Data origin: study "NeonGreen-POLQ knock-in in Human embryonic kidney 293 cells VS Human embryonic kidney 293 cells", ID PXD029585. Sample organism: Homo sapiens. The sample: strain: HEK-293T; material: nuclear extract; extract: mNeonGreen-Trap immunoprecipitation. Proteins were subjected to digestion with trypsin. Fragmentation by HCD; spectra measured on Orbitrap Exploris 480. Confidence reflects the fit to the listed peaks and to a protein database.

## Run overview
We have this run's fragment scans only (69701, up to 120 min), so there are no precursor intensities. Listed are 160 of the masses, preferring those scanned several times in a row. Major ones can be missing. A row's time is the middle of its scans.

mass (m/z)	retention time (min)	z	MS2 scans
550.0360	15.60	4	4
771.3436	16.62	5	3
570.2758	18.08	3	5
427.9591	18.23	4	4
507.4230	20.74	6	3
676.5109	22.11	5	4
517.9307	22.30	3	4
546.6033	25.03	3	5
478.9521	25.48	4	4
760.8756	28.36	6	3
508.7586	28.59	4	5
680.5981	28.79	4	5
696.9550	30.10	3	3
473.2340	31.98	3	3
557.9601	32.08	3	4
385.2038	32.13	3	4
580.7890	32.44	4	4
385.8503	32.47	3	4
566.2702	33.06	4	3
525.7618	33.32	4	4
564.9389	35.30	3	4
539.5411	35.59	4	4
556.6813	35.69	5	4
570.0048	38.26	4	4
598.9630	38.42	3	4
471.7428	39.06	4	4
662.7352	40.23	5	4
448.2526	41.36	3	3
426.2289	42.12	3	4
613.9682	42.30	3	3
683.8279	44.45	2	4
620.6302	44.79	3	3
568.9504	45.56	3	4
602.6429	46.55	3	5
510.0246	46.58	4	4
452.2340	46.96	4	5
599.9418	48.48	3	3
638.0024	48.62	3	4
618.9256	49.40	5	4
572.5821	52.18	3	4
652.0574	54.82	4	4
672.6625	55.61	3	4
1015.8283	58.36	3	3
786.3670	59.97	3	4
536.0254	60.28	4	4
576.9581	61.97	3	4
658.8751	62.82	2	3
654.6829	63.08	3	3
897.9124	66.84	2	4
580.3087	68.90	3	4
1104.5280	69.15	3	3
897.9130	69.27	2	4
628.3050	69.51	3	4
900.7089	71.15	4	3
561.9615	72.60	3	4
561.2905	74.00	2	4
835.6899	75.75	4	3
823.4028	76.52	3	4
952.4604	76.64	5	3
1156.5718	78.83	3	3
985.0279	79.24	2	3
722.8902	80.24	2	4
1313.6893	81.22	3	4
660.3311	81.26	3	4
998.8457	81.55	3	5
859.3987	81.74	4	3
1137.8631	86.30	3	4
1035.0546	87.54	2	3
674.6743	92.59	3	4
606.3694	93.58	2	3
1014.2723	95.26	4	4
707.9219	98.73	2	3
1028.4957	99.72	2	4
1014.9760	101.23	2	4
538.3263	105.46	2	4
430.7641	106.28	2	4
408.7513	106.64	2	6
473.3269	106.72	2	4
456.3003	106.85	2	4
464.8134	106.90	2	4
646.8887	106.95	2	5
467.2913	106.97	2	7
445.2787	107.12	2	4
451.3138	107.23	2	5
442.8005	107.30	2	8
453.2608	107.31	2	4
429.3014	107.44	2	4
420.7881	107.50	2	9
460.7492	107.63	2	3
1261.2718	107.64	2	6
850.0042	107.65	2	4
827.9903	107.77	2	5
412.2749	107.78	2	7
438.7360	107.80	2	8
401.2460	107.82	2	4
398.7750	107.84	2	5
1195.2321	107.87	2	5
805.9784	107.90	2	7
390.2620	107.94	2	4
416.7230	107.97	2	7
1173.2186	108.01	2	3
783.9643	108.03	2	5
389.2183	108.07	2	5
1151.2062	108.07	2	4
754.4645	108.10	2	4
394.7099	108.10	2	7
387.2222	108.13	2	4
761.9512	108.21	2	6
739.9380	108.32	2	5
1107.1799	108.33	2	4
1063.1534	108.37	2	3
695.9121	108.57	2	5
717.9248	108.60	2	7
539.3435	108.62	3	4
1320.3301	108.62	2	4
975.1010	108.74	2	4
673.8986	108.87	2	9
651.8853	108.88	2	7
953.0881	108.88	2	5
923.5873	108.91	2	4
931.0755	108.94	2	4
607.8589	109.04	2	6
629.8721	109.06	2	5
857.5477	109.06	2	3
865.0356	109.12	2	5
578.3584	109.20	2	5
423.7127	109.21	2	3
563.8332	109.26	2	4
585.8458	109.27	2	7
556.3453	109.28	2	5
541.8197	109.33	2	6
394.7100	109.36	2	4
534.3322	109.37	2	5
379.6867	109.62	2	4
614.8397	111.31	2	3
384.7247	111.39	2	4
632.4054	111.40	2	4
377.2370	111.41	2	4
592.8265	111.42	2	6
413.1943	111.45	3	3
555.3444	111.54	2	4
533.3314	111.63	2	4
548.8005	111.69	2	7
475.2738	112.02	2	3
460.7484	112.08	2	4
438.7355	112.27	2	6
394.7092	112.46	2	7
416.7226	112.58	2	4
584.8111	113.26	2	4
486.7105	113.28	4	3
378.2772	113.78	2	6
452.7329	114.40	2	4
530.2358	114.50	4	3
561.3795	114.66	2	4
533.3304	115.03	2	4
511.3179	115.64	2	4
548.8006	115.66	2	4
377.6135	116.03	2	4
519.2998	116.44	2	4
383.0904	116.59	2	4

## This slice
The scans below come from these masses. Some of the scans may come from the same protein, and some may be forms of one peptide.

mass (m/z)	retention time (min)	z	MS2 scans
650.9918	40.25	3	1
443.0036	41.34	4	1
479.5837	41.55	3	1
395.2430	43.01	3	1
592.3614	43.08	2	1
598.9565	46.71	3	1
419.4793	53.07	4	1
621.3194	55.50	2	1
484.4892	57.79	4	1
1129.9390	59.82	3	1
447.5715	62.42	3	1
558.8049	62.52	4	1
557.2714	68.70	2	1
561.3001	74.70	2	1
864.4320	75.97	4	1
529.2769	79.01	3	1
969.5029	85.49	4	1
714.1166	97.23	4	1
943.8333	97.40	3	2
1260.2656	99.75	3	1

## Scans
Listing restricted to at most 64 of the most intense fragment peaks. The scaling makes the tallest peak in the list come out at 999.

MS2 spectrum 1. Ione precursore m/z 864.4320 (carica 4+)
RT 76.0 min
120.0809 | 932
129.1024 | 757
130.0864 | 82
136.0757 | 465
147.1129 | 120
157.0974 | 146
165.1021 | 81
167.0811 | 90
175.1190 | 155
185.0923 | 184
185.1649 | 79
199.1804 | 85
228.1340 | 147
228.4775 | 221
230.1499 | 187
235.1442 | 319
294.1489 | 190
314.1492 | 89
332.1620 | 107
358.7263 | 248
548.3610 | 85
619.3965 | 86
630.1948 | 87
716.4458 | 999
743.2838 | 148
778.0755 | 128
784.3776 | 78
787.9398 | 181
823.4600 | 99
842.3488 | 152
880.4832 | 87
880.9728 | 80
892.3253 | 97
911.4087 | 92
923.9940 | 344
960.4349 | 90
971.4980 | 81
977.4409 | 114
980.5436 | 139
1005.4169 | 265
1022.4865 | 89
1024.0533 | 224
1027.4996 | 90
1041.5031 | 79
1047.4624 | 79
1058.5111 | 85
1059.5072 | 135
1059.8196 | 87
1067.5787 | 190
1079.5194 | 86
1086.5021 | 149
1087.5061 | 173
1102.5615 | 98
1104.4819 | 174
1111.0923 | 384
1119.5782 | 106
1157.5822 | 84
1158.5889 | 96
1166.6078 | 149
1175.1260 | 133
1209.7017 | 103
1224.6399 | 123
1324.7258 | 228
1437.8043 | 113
Peak assignments:
716.4458: y6
120.0809: imm F
136.0757: imm Y
1111.0923: y20²⁺
923.9940: y16²⁺
235.1442: a2
358.7263: y6²⁺
1324.7258: y11
1024.0533: y18²⁺
1067.5787: y19²⁺
230.1499: int. TK
185.0923: int. PS
787.9398: y13²⁺
175.1190: y1
1166.6078: y21-NH3²⁺
228.1340: int. VQ
157.0974: int. PS-CO
980.5436: y17²⁺
1175.1260: y21²⁺
1224.6399: y22²⁺
1437.8043: y12
1209.7017: y10
823.4600: y14²⁺
1102.5615: y20-NH3²⁺
167.0811: int. PS-H2O
880.4832: y15²⁺
619.3965: y5
548.3610: y4
Sequences that fit:
  VYCGPSPSCLVQSSSLSNAHIDYTTKPAIIFR | very strong, 99%
Protein: Host cell factor 1 (HCFC1, P51610)

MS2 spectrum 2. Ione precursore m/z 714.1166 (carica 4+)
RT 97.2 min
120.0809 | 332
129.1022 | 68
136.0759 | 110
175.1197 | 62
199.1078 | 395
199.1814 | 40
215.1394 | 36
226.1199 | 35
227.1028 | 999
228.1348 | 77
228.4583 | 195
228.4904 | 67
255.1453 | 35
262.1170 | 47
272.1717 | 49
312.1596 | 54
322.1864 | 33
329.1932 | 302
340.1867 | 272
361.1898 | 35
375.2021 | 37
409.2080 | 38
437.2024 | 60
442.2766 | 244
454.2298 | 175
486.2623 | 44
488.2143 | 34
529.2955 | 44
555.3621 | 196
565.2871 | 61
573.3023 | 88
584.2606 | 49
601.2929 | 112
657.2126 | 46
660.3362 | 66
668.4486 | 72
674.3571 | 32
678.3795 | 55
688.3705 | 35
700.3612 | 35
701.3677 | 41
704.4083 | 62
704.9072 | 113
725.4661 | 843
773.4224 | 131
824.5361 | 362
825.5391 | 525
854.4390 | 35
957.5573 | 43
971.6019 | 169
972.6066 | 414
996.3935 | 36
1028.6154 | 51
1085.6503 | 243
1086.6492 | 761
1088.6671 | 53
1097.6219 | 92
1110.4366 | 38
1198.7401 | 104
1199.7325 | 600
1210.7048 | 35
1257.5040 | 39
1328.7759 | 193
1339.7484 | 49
Peak assignments:
725.4661: y7
824.5361: y8
120.0809: imm F
329.1932: y3
340.1867: int. PEI
442.2766: y4
1085.6503: y10
555.3621: y5
454.2298: int. PEIN
971.6019: y9
773.4224: b7
136.0759: imm Y
1198.7401: y11
668.4486: y6
660.3362: b6
704.4083: y13-NH3²⁺
175.1197: y1
272.1717: y2
657.2126: int. PQD(al)EY
529.2955: b5
375.2021: int. INF
700.3612: int. PEINFV
361.1898: int. NFV
255.1453: y2-NH3
Sequences that fit:
  VSDKVMIPQDEYPEINFVGLLIGPR with an aluminium ion in place of three protons (+23.958 Da); the site is not settled | strong, 90%
Protein: Splicing factor 1 (SF1, Q15637)

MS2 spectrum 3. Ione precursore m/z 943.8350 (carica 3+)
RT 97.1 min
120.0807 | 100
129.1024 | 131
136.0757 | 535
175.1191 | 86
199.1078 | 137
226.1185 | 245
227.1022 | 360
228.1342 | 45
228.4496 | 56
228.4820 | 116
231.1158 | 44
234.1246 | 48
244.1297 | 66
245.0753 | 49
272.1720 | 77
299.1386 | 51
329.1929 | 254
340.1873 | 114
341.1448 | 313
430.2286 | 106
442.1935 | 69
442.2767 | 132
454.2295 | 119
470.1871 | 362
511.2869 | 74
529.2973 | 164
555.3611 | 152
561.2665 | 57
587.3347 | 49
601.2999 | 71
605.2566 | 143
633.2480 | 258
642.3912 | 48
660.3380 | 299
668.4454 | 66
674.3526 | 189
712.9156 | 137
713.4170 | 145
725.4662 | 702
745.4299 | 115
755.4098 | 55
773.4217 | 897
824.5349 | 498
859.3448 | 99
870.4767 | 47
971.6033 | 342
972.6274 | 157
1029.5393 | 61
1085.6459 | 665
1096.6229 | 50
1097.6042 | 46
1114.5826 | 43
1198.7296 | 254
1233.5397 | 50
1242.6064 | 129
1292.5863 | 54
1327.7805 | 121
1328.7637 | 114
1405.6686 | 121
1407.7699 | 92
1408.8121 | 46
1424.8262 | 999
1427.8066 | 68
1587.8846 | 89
Compared with scan 2, the neutral mass is about 23.95 Da lighter. Recurring here: scan 2's y4, y5, y6, y7, y8, y9, y10 and y11.
Peak assignments:
1424.8262: y13
773.4217: b7
725.4662: y7
1085.6459: y10
136.0757: imm Y
824.5349: y8
470.1871: int. PQDE
227.1022: int. PE
971.6033: y9
341.1448: int. PQD
660.3380: b6
633.2480: int. PQDEY
1198.7296: y11
329.1929: y3
226.1185: int. PQ
529.2973: b5
555.3611: y5
713.4170: y13²⁺ M+1
712.9156: y13²⁺
199.1078: int. PE-CO
442.2767: y4
1242.6064: b11
1327.7805: y12
1405.6686: b12
454.2295: int. IPQD
745.4299: a7
340.1873: int. PEI
430.2286: b4
120.0807: imm F
1587.8846: y14
175.1191: y1
272.1720: y2
511.2869: b5-H2O
601.2999: int. PEINF
668.4454: y6
244.1297: int. DK
755.4098: b7-H2O
245.0753: int. DE
870.4767: b8
228.1342: int. IN
231.1158: int. VM
Sequences that fit:
  VSDKVMIPQDEYPEINFVGLLIGPR | very strong, 99%
Protein: Splicing factor 1 (SF1, Q15637)

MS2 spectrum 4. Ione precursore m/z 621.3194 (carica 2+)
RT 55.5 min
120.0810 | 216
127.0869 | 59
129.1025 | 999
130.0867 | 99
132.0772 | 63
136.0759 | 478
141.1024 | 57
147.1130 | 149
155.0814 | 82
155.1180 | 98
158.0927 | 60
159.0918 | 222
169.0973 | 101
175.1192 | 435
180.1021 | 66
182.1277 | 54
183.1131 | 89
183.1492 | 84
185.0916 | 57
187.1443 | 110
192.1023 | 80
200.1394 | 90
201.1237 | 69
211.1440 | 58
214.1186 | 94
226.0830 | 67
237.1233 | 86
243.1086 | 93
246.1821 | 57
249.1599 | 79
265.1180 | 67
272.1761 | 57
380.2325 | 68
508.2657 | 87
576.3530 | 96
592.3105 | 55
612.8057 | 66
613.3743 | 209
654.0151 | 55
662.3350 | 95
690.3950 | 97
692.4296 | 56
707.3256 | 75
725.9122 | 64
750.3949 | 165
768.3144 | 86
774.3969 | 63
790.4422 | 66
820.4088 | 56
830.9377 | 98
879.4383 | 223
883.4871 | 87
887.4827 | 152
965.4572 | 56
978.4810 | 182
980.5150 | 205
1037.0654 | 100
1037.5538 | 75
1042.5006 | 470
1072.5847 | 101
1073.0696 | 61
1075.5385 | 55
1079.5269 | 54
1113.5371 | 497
Peak assignments:
1113.5371: y8
136.0759: imm Y
1042.5006: y7
175.1192: y1
879.4383: y6
159.0918: imm W
120.0810: imm F
750.3949: y5
200.1394: b2
183.1131: b2-NH3
508.2657: y3
612.8057: p-NH3²⁺
158.0927: y1-NH3
182.1277: b2-H2O
Sequences that fit:
  KAYEELFWR | very strong, 99%
Protein: Inactive ubiquitin thioesterase OTULINL (OTULINL, Q9NUU6)

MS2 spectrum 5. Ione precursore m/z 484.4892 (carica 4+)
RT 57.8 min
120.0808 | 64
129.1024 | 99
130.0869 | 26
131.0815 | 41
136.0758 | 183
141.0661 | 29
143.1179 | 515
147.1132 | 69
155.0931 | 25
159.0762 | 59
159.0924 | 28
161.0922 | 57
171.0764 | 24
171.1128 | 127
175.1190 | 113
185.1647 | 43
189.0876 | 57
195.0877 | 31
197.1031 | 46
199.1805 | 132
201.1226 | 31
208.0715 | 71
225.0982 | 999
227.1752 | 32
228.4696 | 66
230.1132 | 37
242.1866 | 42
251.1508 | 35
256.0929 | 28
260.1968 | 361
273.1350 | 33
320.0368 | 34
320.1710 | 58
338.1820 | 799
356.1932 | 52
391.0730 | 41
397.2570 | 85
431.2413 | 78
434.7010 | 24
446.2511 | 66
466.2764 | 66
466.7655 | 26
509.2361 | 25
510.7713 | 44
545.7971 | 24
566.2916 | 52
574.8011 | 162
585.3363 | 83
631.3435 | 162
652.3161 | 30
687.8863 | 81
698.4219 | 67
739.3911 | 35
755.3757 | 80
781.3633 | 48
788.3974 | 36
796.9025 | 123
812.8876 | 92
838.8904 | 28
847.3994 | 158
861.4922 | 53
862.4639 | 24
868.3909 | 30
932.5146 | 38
Peak assignments: none
Sequences that fit: no peptide assigned

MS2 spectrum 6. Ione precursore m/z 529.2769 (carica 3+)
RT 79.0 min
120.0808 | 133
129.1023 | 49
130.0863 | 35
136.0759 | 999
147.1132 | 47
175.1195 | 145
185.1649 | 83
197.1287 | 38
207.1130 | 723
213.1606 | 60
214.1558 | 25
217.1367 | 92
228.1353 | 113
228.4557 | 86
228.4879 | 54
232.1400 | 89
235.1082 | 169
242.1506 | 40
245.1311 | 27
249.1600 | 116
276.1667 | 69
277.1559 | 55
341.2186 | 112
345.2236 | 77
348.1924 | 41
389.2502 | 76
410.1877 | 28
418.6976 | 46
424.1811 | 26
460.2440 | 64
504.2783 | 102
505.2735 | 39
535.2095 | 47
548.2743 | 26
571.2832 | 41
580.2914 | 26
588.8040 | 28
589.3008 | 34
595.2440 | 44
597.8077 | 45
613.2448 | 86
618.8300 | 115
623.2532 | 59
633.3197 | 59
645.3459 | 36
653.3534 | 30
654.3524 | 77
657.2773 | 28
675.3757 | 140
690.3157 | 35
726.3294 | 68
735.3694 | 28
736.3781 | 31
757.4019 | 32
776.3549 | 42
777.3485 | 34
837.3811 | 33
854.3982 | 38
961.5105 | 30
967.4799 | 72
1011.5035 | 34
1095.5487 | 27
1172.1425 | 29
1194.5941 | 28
Peak assignments:
136.0759: imm Y
207.1130: a2
235.1082: b2
175.1195: y1
249.1600: int. YI-CO
228.1353: int. VQ
341.2186: int. IVQ
504.2783: y4
185.1649: int. IV-CO
389.2502: y3
276.1667: y2
213.1606: int. IV
277.1559: int. YI
348.1924: b3
242.1506: int. QL
1011.5035: y8
657.2773: y5
214.1558: int. QL-CO
Sequences that fit:
  AYIVQLQIEDLTR with an aluminium ion in place of three protons (+23.958 Da); the site is not settled | strong, 90%
Protein: Splicing factor 1 (SF1, Q15637)

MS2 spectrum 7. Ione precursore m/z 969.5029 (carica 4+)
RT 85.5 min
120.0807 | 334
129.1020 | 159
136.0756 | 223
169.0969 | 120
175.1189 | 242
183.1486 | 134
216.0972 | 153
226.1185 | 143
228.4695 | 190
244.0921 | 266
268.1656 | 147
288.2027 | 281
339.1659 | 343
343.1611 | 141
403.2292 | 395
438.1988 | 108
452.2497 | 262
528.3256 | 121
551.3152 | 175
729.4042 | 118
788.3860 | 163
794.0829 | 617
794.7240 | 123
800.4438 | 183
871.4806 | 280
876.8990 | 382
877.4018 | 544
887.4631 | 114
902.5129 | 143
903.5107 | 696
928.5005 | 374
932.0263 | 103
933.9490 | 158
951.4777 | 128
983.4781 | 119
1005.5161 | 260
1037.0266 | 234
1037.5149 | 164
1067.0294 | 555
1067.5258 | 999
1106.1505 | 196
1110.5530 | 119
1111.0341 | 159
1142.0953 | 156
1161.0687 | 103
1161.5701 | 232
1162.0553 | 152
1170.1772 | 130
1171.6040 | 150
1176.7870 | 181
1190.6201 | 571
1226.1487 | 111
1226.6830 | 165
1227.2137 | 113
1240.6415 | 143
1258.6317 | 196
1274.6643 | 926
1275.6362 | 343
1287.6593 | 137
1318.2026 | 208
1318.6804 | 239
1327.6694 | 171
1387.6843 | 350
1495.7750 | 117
Peak assignments:
1274.6643: y23²⁺
794.0829: y21³⁺
1190.6201: y21²⁺
928.5005: b10
120.0807: imm F
288.2027: y2
871.4806: b9
175.1189: y1
1037.0266: y18²⁺
800.4438: b8
1327.6694: b14
1142.0953: y20²⁺
226.1185: int. AGP
1240.6415: b13
343.1611: int. DLN
729.4042: b7
1495.7750: b16
1226.1487: y22²⁺
Sequences that fit:
  RGSFPLAAAGPSQSPAPPLPEEDRMDLNPSFLGIALR | strong, 90%
Protein: Polyisoprenoid diphosphate/phosphate phosphohydrolase PLPP6 (PLPP6, Q8IY26)

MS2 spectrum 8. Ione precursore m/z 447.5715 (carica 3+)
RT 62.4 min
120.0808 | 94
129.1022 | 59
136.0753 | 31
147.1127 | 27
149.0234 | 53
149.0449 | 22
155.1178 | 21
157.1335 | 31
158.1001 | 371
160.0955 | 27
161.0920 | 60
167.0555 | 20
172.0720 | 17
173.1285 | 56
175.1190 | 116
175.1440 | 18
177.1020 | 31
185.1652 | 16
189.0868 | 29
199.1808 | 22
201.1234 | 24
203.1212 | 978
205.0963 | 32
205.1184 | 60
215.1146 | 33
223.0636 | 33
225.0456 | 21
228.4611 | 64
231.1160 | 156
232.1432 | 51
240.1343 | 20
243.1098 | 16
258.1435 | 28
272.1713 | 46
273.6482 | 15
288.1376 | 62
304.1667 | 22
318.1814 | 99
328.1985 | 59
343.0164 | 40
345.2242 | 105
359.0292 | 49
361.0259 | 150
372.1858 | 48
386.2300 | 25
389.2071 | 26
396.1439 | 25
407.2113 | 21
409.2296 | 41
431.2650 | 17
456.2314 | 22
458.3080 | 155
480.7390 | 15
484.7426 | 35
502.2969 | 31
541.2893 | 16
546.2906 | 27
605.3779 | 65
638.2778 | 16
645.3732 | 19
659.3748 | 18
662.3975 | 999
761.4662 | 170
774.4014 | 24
Peak assignments:
120.0808: imm F
136.0753: imm Y
258.1435: b2
546.2906: y4
147.1127: y1
240.1343: b2-H2O
659.3748: y5
431.2650: y3
273.6482: y4²⁺
Sequences that fit:
  KEYNFLDQRK | strong, 90%
Protein: Dynein axonemal heavy chain 5 (DNAH5, Q8TE73)

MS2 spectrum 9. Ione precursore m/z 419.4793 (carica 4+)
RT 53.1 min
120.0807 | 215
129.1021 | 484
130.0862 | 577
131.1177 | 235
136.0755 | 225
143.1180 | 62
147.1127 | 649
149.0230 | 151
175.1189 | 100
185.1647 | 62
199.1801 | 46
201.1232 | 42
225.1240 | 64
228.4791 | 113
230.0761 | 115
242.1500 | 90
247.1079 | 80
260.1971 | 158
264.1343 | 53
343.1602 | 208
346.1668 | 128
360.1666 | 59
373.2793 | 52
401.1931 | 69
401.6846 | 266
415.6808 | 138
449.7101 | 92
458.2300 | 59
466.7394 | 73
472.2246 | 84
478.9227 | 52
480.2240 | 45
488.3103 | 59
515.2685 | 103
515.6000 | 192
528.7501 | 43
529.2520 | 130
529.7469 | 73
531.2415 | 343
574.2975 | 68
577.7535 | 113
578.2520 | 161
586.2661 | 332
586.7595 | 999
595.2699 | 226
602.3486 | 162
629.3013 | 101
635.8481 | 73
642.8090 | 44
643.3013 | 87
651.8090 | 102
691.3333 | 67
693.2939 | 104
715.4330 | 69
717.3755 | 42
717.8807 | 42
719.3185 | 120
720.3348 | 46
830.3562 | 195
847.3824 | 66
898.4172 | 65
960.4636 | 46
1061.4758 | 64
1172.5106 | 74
Peak assignments:
147.1127: y1
130.0862: y1-NH3
129.1021: y1-H2O
136.0755: imm Y
120.0807: imm F
343.1602: int. IND
602.3486: y5
260.1971: y2
651.8090: b10²⁺
242.1500: b2
643.3013: b10-NH3²⁺
472.2246: b7-NH3²⁺
635.8481: y10²⁺
715.4330: y6
225.1240: b2-NH3
488.3103: y4
373.2793: y3
960.4636: b7
642.8090: b10-H2O²⁺
717.8807: y11²⁺ M+1
717.3755: y11²⁺
Sequences that fit:
  LQYFRDHINDIIK | very strong, 99%
Protein: Ras GTPase-activating-like protein IQGAP1 (IQGAP1, P46940)

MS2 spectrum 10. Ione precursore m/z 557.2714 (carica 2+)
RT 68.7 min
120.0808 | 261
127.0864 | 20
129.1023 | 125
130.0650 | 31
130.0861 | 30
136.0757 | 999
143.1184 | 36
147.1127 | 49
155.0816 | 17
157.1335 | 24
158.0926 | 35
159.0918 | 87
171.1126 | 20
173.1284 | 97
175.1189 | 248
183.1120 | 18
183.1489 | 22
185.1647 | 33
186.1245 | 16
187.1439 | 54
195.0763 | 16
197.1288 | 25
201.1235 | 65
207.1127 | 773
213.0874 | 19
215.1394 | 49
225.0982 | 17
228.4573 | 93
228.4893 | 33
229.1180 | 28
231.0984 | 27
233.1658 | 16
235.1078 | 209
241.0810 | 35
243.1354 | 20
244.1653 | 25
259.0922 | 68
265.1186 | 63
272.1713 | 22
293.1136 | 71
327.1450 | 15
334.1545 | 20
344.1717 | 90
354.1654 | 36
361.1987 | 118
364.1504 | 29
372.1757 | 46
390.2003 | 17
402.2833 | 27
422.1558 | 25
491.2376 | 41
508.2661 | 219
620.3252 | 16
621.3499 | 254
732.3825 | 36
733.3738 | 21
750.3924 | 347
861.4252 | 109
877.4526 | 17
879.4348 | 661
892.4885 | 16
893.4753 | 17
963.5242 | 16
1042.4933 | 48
Compared with scan 4, the neutral mass is about 128.10 Da lighter. The peaks in common include scan 4's y1, y3, y5, y6 and y7.
Peak assignments:
136.0757: imm Y
207.1127: a2
879.4348: y6
750.3924: y5
120.0808: imm F
621.3499: y4
175.1189: y1
508.2661: y3
235.1078: b2
361.1987: y2
861.4252: y6-H2O
344.1717: y2-NH3
159.0918: imm W
293.1136: int. YE
259.0922: int. EE
265.1186: int. YE-CO
215.1394: int. EL-CO
1042.4933: y7
372.1757: int. EEL
491.2376: y3-NH3
354.1654: int. EEL-H2O
732.3825: y5-H2O
241.0810: int. EE-H2O
158.0926: y1-NH3
364.1504: b3
231.0984: int. EE-CO
422.1558: int. YEE
243.1354: int. EL
334.1545: int. FW
390.2003: int. ELF
Sequences that fit:
  AYEELFWR | very strong, 99%
Protein: Inactive ubiquitin thioesterase OTULINL (OTULINL, Q9NUU6)

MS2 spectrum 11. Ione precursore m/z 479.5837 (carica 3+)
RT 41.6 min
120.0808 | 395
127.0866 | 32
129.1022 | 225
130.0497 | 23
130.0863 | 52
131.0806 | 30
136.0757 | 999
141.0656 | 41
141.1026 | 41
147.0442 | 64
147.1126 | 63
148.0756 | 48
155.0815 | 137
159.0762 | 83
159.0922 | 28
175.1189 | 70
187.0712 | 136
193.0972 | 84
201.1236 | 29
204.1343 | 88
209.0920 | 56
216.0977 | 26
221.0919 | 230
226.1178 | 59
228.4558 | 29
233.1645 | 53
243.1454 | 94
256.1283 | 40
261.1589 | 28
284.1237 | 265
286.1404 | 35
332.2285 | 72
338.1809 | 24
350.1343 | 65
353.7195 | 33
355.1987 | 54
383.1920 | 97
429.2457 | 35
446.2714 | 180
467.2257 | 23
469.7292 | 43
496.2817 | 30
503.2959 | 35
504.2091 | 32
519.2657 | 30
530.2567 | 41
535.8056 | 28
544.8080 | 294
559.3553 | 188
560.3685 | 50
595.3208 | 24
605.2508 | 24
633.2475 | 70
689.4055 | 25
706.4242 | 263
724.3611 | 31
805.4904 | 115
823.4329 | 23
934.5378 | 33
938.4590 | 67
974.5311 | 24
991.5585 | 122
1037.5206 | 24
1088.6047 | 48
Peak assignments:
136.0757: imm Y
383.1920: b4-NH3
159.0762: b2
175.1189: y1
938.4590: y7
469.7292: y7²⁺
141.0656: b2-H2O
724.3611: y5
131.0806: a2
519.2657: y8²⁺
1037.5206: y8
595.3208: y4
338.1809: y2
823.4329: y6
467.2257: y3
Sequences that fit:
  ASQLVDVEKEYR | very strong, 99%
Protein: DNA excision repair protein ERCC-6 (ERCC6, Q03468)

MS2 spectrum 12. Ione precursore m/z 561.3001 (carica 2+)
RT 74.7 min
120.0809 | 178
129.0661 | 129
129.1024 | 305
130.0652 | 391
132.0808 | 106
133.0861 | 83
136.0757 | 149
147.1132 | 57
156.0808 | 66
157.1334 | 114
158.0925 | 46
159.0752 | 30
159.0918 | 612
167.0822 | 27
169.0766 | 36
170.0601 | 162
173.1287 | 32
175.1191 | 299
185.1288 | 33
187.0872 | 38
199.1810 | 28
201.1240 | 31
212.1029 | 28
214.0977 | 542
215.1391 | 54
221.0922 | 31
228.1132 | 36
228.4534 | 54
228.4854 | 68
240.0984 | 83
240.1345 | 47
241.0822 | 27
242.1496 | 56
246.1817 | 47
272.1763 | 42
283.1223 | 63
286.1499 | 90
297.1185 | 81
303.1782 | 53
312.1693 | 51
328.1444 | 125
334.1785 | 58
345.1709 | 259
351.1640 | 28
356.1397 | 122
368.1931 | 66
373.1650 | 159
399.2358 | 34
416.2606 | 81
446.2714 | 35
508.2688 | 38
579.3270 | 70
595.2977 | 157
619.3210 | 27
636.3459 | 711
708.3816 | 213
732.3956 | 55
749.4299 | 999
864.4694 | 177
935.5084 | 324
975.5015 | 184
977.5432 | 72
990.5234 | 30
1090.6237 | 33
Peak assignments:
749.4299: y6
636.3459: y5
159.0918: imm W
935.5084: y7
175.1191: y1
345.1709: a2
373.1650: b2
136.0757: imm Y
286.1499: y2-NH3
416.2606: y3
579.3270: y4
334.1785: int. IGY
242.1496: int. LQ
732.3956: y6-NH3
303.1782: y2
158.0925: y1-NH3
399.2358: y3-NH3
221.0922: int. GY
619.3210: y5-NH3
Sequences that fit:
  WWIGYLQR | very strong, 99%
Protein: Inactive ubiquitin thioesterase OTULINL (OTULINL, Q9NUU6)
Likely also present: EQGVLSFWR (2+, m/z 561.29): y3 508.2688, y4 595.2977, y5 708.3816, y7 864.4694

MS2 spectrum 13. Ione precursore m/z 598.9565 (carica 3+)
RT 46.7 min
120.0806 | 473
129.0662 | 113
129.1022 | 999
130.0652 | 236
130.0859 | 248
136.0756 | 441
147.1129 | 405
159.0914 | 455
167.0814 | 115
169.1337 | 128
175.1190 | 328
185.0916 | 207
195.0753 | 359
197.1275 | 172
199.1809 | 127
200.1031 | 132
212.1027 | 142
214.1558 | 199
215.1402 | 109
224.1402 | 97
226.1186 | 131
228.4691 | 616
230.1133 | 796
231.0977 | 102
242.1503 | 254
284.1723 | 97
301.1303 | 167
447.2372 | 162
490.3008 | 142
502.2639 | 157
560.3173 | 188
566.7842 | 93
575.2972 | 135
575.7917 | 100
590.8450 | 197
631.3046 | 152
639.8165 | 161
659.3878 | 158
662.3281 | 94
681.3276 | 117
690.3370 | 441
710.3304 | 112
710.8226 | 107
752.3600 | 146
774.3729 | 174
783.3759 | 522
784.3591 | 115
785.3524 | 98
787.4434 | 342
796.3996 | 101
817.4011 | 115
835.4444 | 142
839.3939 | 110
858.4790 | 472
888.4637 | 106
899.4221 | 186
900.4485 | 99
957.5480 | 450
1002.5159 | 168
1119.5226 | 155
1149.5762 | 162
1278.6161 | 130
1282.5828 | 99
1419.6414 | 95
Peak assignments:
129.1022: y1-H2O
230.1133: b2
783.3759: y12²⁺
120.0806: imm F
159.0914: imm W
136.0756: imm Y
690.3370: y11²⁺
147.1129: y1
130.0859: y1-NH3
774.3729: y12-H2O²⁺
1002.5159: y8
447.2372: y3
1149.5762: y9
639.8165: y10²⁺
631.3046: y10-NH3²⁺
212.1027: b2-H2O
575.2972: y9²⁺
1278.6161: y10
681.3276: y11-H2O²⁺
888.4637: y7
284.1723: y2
566.7842: y9-NH3²⁺
Sequences that fit:
  TQWTEFNGIRDYHK | very strong, 99%
Protein: Inactive ubiquitin thioesterase OTULINL (OTULINL, Q9NUU6)
Likely also present: QLVAGAVAGAVSR (2+, m/z 599.85): y1 175.1190, b2 242.1503, y6 560.3173, y7 659.3878, y9 787.4434, y10 858.4790, y11 957.5480

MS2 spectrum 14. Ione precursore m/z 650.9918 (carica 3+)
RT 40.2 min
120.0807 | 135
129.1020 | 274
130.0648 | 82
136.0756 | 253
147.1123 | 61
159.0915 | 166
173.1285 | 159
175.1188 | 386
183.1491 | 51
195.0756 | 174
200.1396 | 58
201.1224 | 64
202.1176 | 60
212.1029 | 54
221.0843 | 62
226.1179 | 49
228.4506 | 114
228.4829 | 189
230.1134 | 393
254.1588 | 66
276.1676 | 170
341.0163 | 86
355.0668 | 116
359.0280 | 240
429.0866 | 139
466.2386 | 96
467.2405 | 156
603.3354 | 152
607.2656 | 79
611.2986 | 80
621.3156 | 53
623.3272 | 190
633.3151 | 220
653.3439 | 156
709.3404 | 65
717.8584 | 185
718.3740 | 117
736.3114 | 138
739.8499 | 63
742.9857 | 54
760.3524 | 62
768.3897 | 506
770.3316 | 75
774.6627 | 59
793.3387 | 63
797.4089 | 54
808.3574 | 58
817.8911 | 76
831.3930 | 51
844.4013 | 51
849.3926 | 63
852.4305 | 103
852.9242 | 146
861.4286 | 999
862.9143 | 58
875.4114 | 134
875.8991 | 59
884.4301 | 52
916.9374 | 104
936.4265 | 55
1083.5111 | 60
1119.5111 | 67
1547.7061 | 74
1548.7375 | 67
Compared with scan 13, this peptide measures about 156.11 Da heavier. Shared peaks include scan 13's b2. Shifted by that mass, divided by the ion's charge: scan 13's y3 to 603.3354 (y4 here), y9²⁺ to 653.3439 (y10²⁺ here), y10²⁺ to 717.8584 (y11²⁺ here), y11²⁺ to 768.3897 (y12²⁺ here), y12²⁺ to 861.4286 (y13²⁺ here).
Peak assignments:
861.4286: y13²⁺
768.3897: y12²⁺
230.1134: b2
175.1188: y1
136.0756: imm Y
717.8584: y11²⁺
159.0915: imm W
653.3439: y10²⁺
603.3354: y4
120.0807: imm F
916.9374: y14-NH3²⁺
852.4305: y13-H2O²⁺
202.1176: a2
212.1029: b2-H2O
Sequences that fit:
  TQWTEFNGIRDYHKR | very strong, 99%
Protein: Inactive ubiquitin thioesterase OTULINL (OTULINL, Q9NUU6)

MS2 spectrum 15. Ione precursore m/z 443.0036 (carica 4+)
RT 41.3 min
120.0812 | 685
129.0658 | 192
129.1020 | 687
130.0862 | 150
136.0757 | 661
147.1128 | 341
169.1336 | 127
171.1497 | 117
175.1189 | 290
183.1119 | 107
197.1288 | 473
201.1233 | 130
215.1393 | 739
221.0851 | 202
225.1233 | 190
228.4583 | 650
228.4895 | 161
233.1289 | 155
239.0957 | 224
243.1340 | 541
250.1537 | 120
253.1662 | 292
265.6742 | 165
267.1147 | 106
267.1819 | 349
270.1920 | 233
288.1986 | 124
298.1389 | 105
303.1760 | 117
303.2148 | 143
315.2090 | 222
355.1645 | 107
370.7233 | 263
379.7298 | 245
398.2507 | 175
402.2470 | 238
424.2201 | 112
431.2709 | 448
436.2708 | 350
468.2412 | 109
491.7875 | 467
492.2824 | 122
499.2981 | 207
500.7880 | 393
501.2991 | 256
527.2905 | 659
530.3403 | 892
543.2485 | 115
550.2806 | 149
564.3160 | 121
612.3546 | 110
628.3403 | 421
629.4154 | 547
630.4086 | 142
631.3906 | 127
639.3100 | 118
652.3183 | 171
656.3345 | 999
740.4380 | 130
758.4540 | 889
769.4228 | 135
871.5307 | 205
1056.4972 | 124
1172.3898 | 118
Peak assignments:
656.3345: b5
530.3403: y4
758.4540: y6
215.1393: int. EI-CO
129.1020: y1-H2O
527.2905: b4
629.4154: y5
243.1340: int. EI
491.7875: y8-H2O²⁺
431.2709: y3
628.3403: a5
500.7880: y8²⁺
436.2708: y7²⁺
147.1128: y1
253.1662: b2-NH3
370.7233: y6-H2O²⁺
379.7298: y6²⁺
270.1920: b2
315.2090: y5²⁺
499.2981: a4
871.5307: y7
225.1233: int. EI-H2O
398.2507: b3
265.6742: y4²⁺
130.0862: y1-NH3
303.2148: y2
769.4228: b6
740.4380: y6-H2O
492.2824: y8-NH3²⁺
639.3100: b5-NH3
543.2485: int. RQEE
Sequences that fit:
  IRQEEIEIEVVQRK | very strong, 99%
Protein: Flotillin-2 (FLOT2, Q14254)

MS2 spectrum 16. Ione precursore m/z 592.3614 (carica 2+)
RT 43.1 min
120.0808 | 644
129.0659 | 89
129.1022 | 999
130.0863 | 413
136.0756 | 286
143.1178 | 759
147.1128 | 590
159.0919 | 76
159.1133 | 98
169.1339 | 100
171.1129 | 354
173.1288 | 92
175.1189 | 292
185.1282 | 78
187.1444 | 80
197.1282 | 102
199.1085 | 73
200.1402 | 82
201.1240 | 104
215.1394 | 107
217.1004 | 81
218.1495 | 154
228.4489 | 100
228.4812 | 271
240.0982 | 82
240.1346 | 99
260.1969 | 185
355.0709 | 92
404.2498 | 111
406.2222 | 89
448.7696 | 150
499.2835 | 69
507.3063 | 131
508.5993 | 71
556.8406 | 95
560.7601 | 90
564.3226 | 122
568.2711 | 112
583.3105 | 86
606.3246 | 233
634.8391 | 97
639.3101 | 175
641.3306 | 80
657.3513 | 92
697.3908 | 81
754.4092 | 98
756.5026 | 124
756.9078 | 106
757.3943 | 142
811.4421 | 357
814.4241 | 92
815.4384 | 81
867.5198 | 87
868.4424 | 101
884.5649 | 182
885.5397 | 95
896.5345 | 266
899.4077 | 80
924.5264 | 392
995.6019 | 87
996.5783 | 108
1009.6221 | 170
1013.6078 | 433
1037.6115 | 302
Peak assignments:
129.1022: y1-H2O
143.1178: a2
147.1128: y1
1013.6078: y8
130.0863: y1-NH3
924.5264: b8
811.4421: b7
171.1129: b2
1037.6115: b9
896.5345: a8
260.1969: y2
884.5649: y7
507.3063: y8²⁺
756.5026: y6
996.5783: y8-NH3
556.8406: y9²⁺
406.2222: b7²⁺
995.6019: y8-H2O
697.3908: b6
Sequences that fit:
  AVEQIRNILK | strong, 95%
Protein: Splicing factor 1 (SF1, Q15637)

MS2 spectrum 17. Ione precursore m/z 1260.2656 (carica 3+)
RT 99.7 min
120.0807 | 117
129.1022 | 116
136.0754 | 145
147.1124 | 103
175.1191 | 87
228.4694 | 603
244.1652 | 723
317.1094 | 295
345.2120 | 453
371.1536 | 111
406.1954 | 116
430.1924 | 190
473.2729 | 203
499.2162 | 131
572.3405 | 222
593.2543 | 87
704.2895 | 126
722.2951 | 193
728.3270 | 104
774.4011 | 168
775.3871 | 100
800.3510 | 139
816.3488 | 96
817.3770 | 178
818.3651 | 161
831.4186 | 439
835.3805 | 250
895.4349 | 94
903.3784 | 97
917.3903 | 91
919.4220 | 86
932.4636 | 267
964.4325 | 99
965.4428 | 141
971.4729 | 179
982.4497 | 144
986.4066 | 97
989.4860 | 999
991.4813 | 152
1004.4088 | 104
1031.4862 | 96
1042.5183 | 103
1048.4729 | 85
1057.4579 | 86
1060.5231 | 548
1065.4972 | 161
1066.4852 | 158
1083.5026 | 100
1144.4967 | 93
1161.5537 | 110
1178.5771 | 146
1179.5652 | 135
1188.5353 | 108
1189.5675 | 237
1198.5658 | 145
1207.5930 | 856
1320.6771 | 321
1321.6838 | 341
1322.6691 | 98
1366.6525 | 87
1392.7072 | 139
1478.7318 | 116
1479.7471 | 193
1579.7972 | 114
Peak assignments:
989.4860: y10
1207.5930: y12
244.1652: y2
1060.5231: y11
345.2120: y3
831.4186: y8
1321.6838: y13 M+1
1320.6771: y13
317.1094: b3
932.4636: y9
835.3805: b7
572.3405: y5
473.2729: y4
1479.7471: y15 M+1
722.2951: b6
430.1924: b4
971.4729: y10-H2O
817.3770: b7-H2O
774.4011: y7
818.3651: b7-NH3
1065.4972: b9-H2O
1178.5771: b10-H2O
136.0754: imm Y
982.4497: b8
1179.5652: b10-NH3
499.2162: int. PDASQ
704.2895: b6-H2O
120.0807: imm F
129.1022: y1-H2O
406.1954: int. LYE
1478.7318: y15
1579.7972: y16
371.1536: int. SPDA
147.1124: y1
1042.5183: y11-H2O
1083.5026: b9
964.4325: b8-H2O
593.2543: b5
1366.6525: b12-H2O
Sequences that fit:
  SNDLYELFTLTSPDASQSTETSAIFAGTGSDVQTPK | very strong, 99%
Protein: DNA excision repair protein ERCC-6 (ERCC6, Q03468)

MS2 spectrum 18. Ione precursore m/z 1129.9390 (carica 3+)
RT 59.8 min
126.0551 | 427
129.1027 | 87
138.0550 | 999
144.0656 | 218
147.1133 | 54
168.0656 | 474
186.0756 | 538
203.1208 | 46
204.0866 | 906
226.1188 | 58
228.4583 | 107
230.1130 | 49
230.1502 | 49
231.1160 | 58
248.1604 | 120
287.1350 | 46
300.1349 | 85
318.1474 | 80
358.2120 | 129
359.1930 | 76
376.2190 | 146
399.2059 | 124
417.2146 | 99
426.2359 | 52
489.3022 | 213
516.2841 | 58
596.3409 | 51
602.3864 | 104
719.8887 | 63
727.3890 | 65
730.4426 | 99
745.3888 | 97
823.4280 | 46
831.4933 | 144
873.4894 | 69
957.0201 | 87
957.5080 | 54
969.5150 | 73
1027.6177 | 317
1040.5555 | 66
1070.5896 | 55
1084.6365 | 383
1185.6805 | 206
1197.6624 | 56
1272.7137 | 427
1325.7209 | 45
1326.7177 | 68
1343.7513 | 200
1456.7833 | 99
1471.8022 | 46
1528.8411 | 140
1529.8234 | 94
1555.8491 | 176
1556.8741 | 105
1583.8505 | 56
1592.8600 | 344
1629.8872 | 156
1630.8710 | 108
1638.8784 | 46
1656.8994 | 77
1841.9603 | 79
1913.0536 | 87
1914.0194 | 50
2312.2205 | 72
Peak assignments:
138.0550: ox HexNAc fragment
204.0866: ox HexNAc
186.0756: ox HexNAc-H2O
168.0656: ox HexNAc-2H2O
1272.7137: y12
1084.6365: y10
1592.8600: Y0²⁺
1027.6177: y9
144.0656: ox HexNAc fragment
489.3022: y4
1185.6805: y11
1343.7513: y13
1555.8491: b15
1629.8872: y16
376.2190: y3
831.4933: y7
1528.8411: y15
358.2120: y3-H2O
399.2059: b4-H2O
248.1604: y2
602.3864: y5
1456.7833: b14
417.2146: b4
730.4426: y6
745.3888: b7
957.0201: b19²⁺
129.1027: y1-H2O
300.1349: b3-H2O
318.1474: b3
1841.9603: b18
1656.8994: b16
359.1930: y3-NH3
2312.2205: y23
873.4894: b8
1326.7177: y13-NH3
719.8887: b14-H2O²⁺
516.2841: b5
231.1160: b2
1197.6624: b11
147.1133: y1
426.2359: int. PVQT
230.1502: y2-H2O
230.1130: int. QT
203.1208: a2
1638.8784: b16-H2O
287.1350: int. TGQ
1471.8022: y14
Sequences that fit:
  VMSVVQTKPVQTSAVTGQASTGPVTQIIQTK with O-linked sugar of composition HexNAc1 (+203.079 Da) (unlocalised) | strong, 90%
Protein: Host cell factor 1 (HCFC1, P51610)

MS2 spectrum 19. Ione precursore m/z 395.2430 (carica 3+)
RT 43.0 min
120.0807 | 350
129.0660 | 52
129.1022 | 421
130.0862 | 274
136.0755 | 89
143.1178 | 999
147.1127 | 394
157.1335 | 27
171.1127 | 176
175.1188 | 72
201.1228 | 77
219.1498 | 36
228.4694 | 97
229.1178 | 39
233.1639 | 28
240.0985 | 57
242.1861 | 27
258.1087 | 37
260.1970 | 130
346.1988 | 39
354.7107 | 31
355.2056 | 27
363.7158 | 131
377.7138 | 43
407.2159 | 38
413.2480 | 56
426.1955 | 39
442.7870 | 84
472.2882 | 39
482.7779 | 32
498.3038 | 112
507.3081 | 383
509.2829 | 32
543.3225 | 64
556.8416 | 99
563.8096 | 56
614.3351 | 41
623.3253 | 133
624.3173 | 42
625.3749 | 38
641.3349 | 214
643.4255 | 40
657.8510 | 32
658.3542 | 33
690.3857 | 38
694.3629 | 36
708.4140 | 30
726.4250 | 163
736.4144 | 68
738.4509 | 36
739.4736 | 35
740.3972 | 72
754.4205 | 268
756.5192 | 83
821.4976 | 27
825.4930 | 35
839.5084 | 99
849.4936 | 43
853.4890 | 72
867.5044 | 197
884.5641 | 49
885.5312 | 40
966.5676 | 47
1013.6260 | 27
Same neutral mass as scan 16, in a different charge state and at about the same time. The peaks in common include scan 16's b2, y1, y2, y7, y8²⁺ and y9²⁺.
Peak assignments:
143.1178: a2
129.1022: y1-H2O
147.1127: y1
507.3081: y8²⁺
130.0862: y1-NH3
171.1127: b2
260.1970: y2
498.3038: y8-H2O²⁺
556.8416: y9²⁺
442.7870: y7²⁺
201.1228: int. VE-CO
240.0985: int. EQ-H2O
884.5641: y7
643.4255: y5
229.1178: int. VE
258.1087: int. EQ
242.1861: y2-H2O
Sequences that fit:
  AVEQIRNILK | very strong, 99%
Protein: Splicing factor 1 (SF1, Q15637)

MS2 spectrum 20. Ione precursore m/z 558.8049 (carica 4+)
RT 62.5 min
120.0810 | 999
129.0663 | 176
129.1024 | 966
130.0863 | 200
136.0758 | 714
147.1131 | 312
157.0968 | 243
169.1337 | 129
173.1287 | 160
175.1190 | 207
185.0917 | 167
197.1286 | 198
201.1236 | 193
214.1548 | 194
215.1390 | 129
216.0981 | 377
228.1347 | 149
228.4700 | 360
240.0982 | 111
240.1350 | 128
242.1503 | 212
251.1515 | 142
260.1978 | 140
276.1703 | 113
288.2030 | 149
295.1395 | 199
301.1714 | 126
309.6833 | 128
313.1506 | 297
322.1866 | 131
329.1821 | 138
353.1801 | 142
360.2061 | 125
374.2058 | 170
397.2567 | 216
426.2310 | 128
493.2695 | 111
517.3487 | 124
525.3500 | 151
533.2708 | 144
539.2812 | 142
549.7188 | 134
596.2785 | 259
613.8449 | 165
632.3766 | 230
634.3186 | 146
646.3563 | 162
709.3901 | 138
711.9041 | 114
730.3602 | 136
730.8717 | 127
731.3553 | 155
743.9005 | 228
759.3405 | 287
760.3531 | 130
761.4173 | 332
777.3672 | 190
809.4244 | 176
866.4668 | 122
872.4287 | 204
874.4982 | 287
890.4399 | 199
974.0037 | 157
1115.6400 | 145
Peak assignments:
129.1024: y1-H2O
136.0758: imm Y
761.4173: y6
147.1131: y1
874.4982: y7
759.3405: b6-H2O
596.2785: b5-H2O
632.3766: y5
872.4287: b7-H2O
130.0863: y1-NH3
890.4399: b7
777.3672: b6
613.8449: y10-NH3²⁺
1115.6400: y9
517.3487: y4
240.0982: b2-H2O
493.2695: y8-NH3²⁺
Sequences that fit:
  EQERAYIVQLQIEDLTRK | strong, 90%
Protein: Splicing factor 1 (SF1, Q15637)

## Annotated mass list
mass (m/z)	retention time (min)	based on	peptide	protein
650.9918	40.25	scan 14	TQWTEFNGIRDYHKR	OTULINL
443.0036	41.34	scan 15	IRQEEIEIEVVQRK	FLOT2
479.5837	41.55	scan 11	ASQLVDVEKEYR	ERCC6
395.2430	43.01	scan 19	AVEQIRNILK	SF1
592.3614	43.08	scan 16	AVEQIRNILK	SF1
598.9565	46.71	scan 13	TQWTEFNGIRDYHK	OTULINL
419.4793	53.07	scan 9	LQYFRDHINDIIK	IQGAP1
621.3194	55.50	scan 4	KAYEELFWR	OTULINL
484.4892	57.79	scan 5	unassigned	-
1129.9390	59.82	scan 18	VMSVVQTKPVQTSAVTGQASTGPVTQIIQTK plus O-linked sugar of composition HexNAc1 (+203.079 Da), site not determined	HCFC1
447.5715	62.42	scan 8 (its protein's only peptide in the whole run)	KEYNFLDQRK	DNAH5 (rests on one peptide)
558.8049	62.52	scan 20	EQERAYIVQLQIEDLTRK	SF1
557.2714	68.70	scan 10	AYEELFWR	OTULINL
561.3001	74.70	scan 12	WWIGYLQR	OTULINL
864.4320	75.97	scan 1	VYCGPSPSCLVQSSSLSNAHIDYTTKPAIIFR	HCFC1
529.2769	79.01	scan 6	AYIVQLQIEDLTR with an aluminium ion in place of three protons (+23.958 Da) (unlocalised)	SF1
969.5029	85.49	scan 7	RGSFPLAAAGPSQSPAPPLPEEDRMDLNPSFLGIALR	PLPP6
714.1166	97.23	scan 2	VSDKVMIPQDEYPEINFVGLLIGPR with an aluminium ion in place of three protons (+23.958 Da); the site is not settled	SF1
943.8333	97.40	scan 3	VSDKVMIPQDEYPEINFVGLLIGPR	SF1
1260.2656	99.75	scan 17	SNDLYELFTLTSPDASQSTETSAIFAGTGSDVQTPK	ERCC6

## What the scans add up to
- Scans 1 and 18: 2 peptides of Host cell factor 1 (HCFC1, P51610). These scans cover residues 683-713 and 1951-1982 of its 2035 residues.
- Scans 2, 3, 6, 16, 19 and 20: 4 peptides of Splicing factor 1 (SF1, Q15637). These scans cover residues 47-64, 136-160 and 218-227 of its 639 residues.
- Scans 4, 10, 12, 13 and 14: 5 peptides of Inactive ubiquitin thioesterase OTULINL (OTULINL, Q9NUU6). These scans cover residues 75-82, 116-124 and 208-222 of its 356 residues.
- Scans 11 and 17: 2 peptides of DNA excision repair protein ERCC-6 (ERCC6, Q03468). These scans cover residues 123-134 and 998-1033 of its 1493 residues.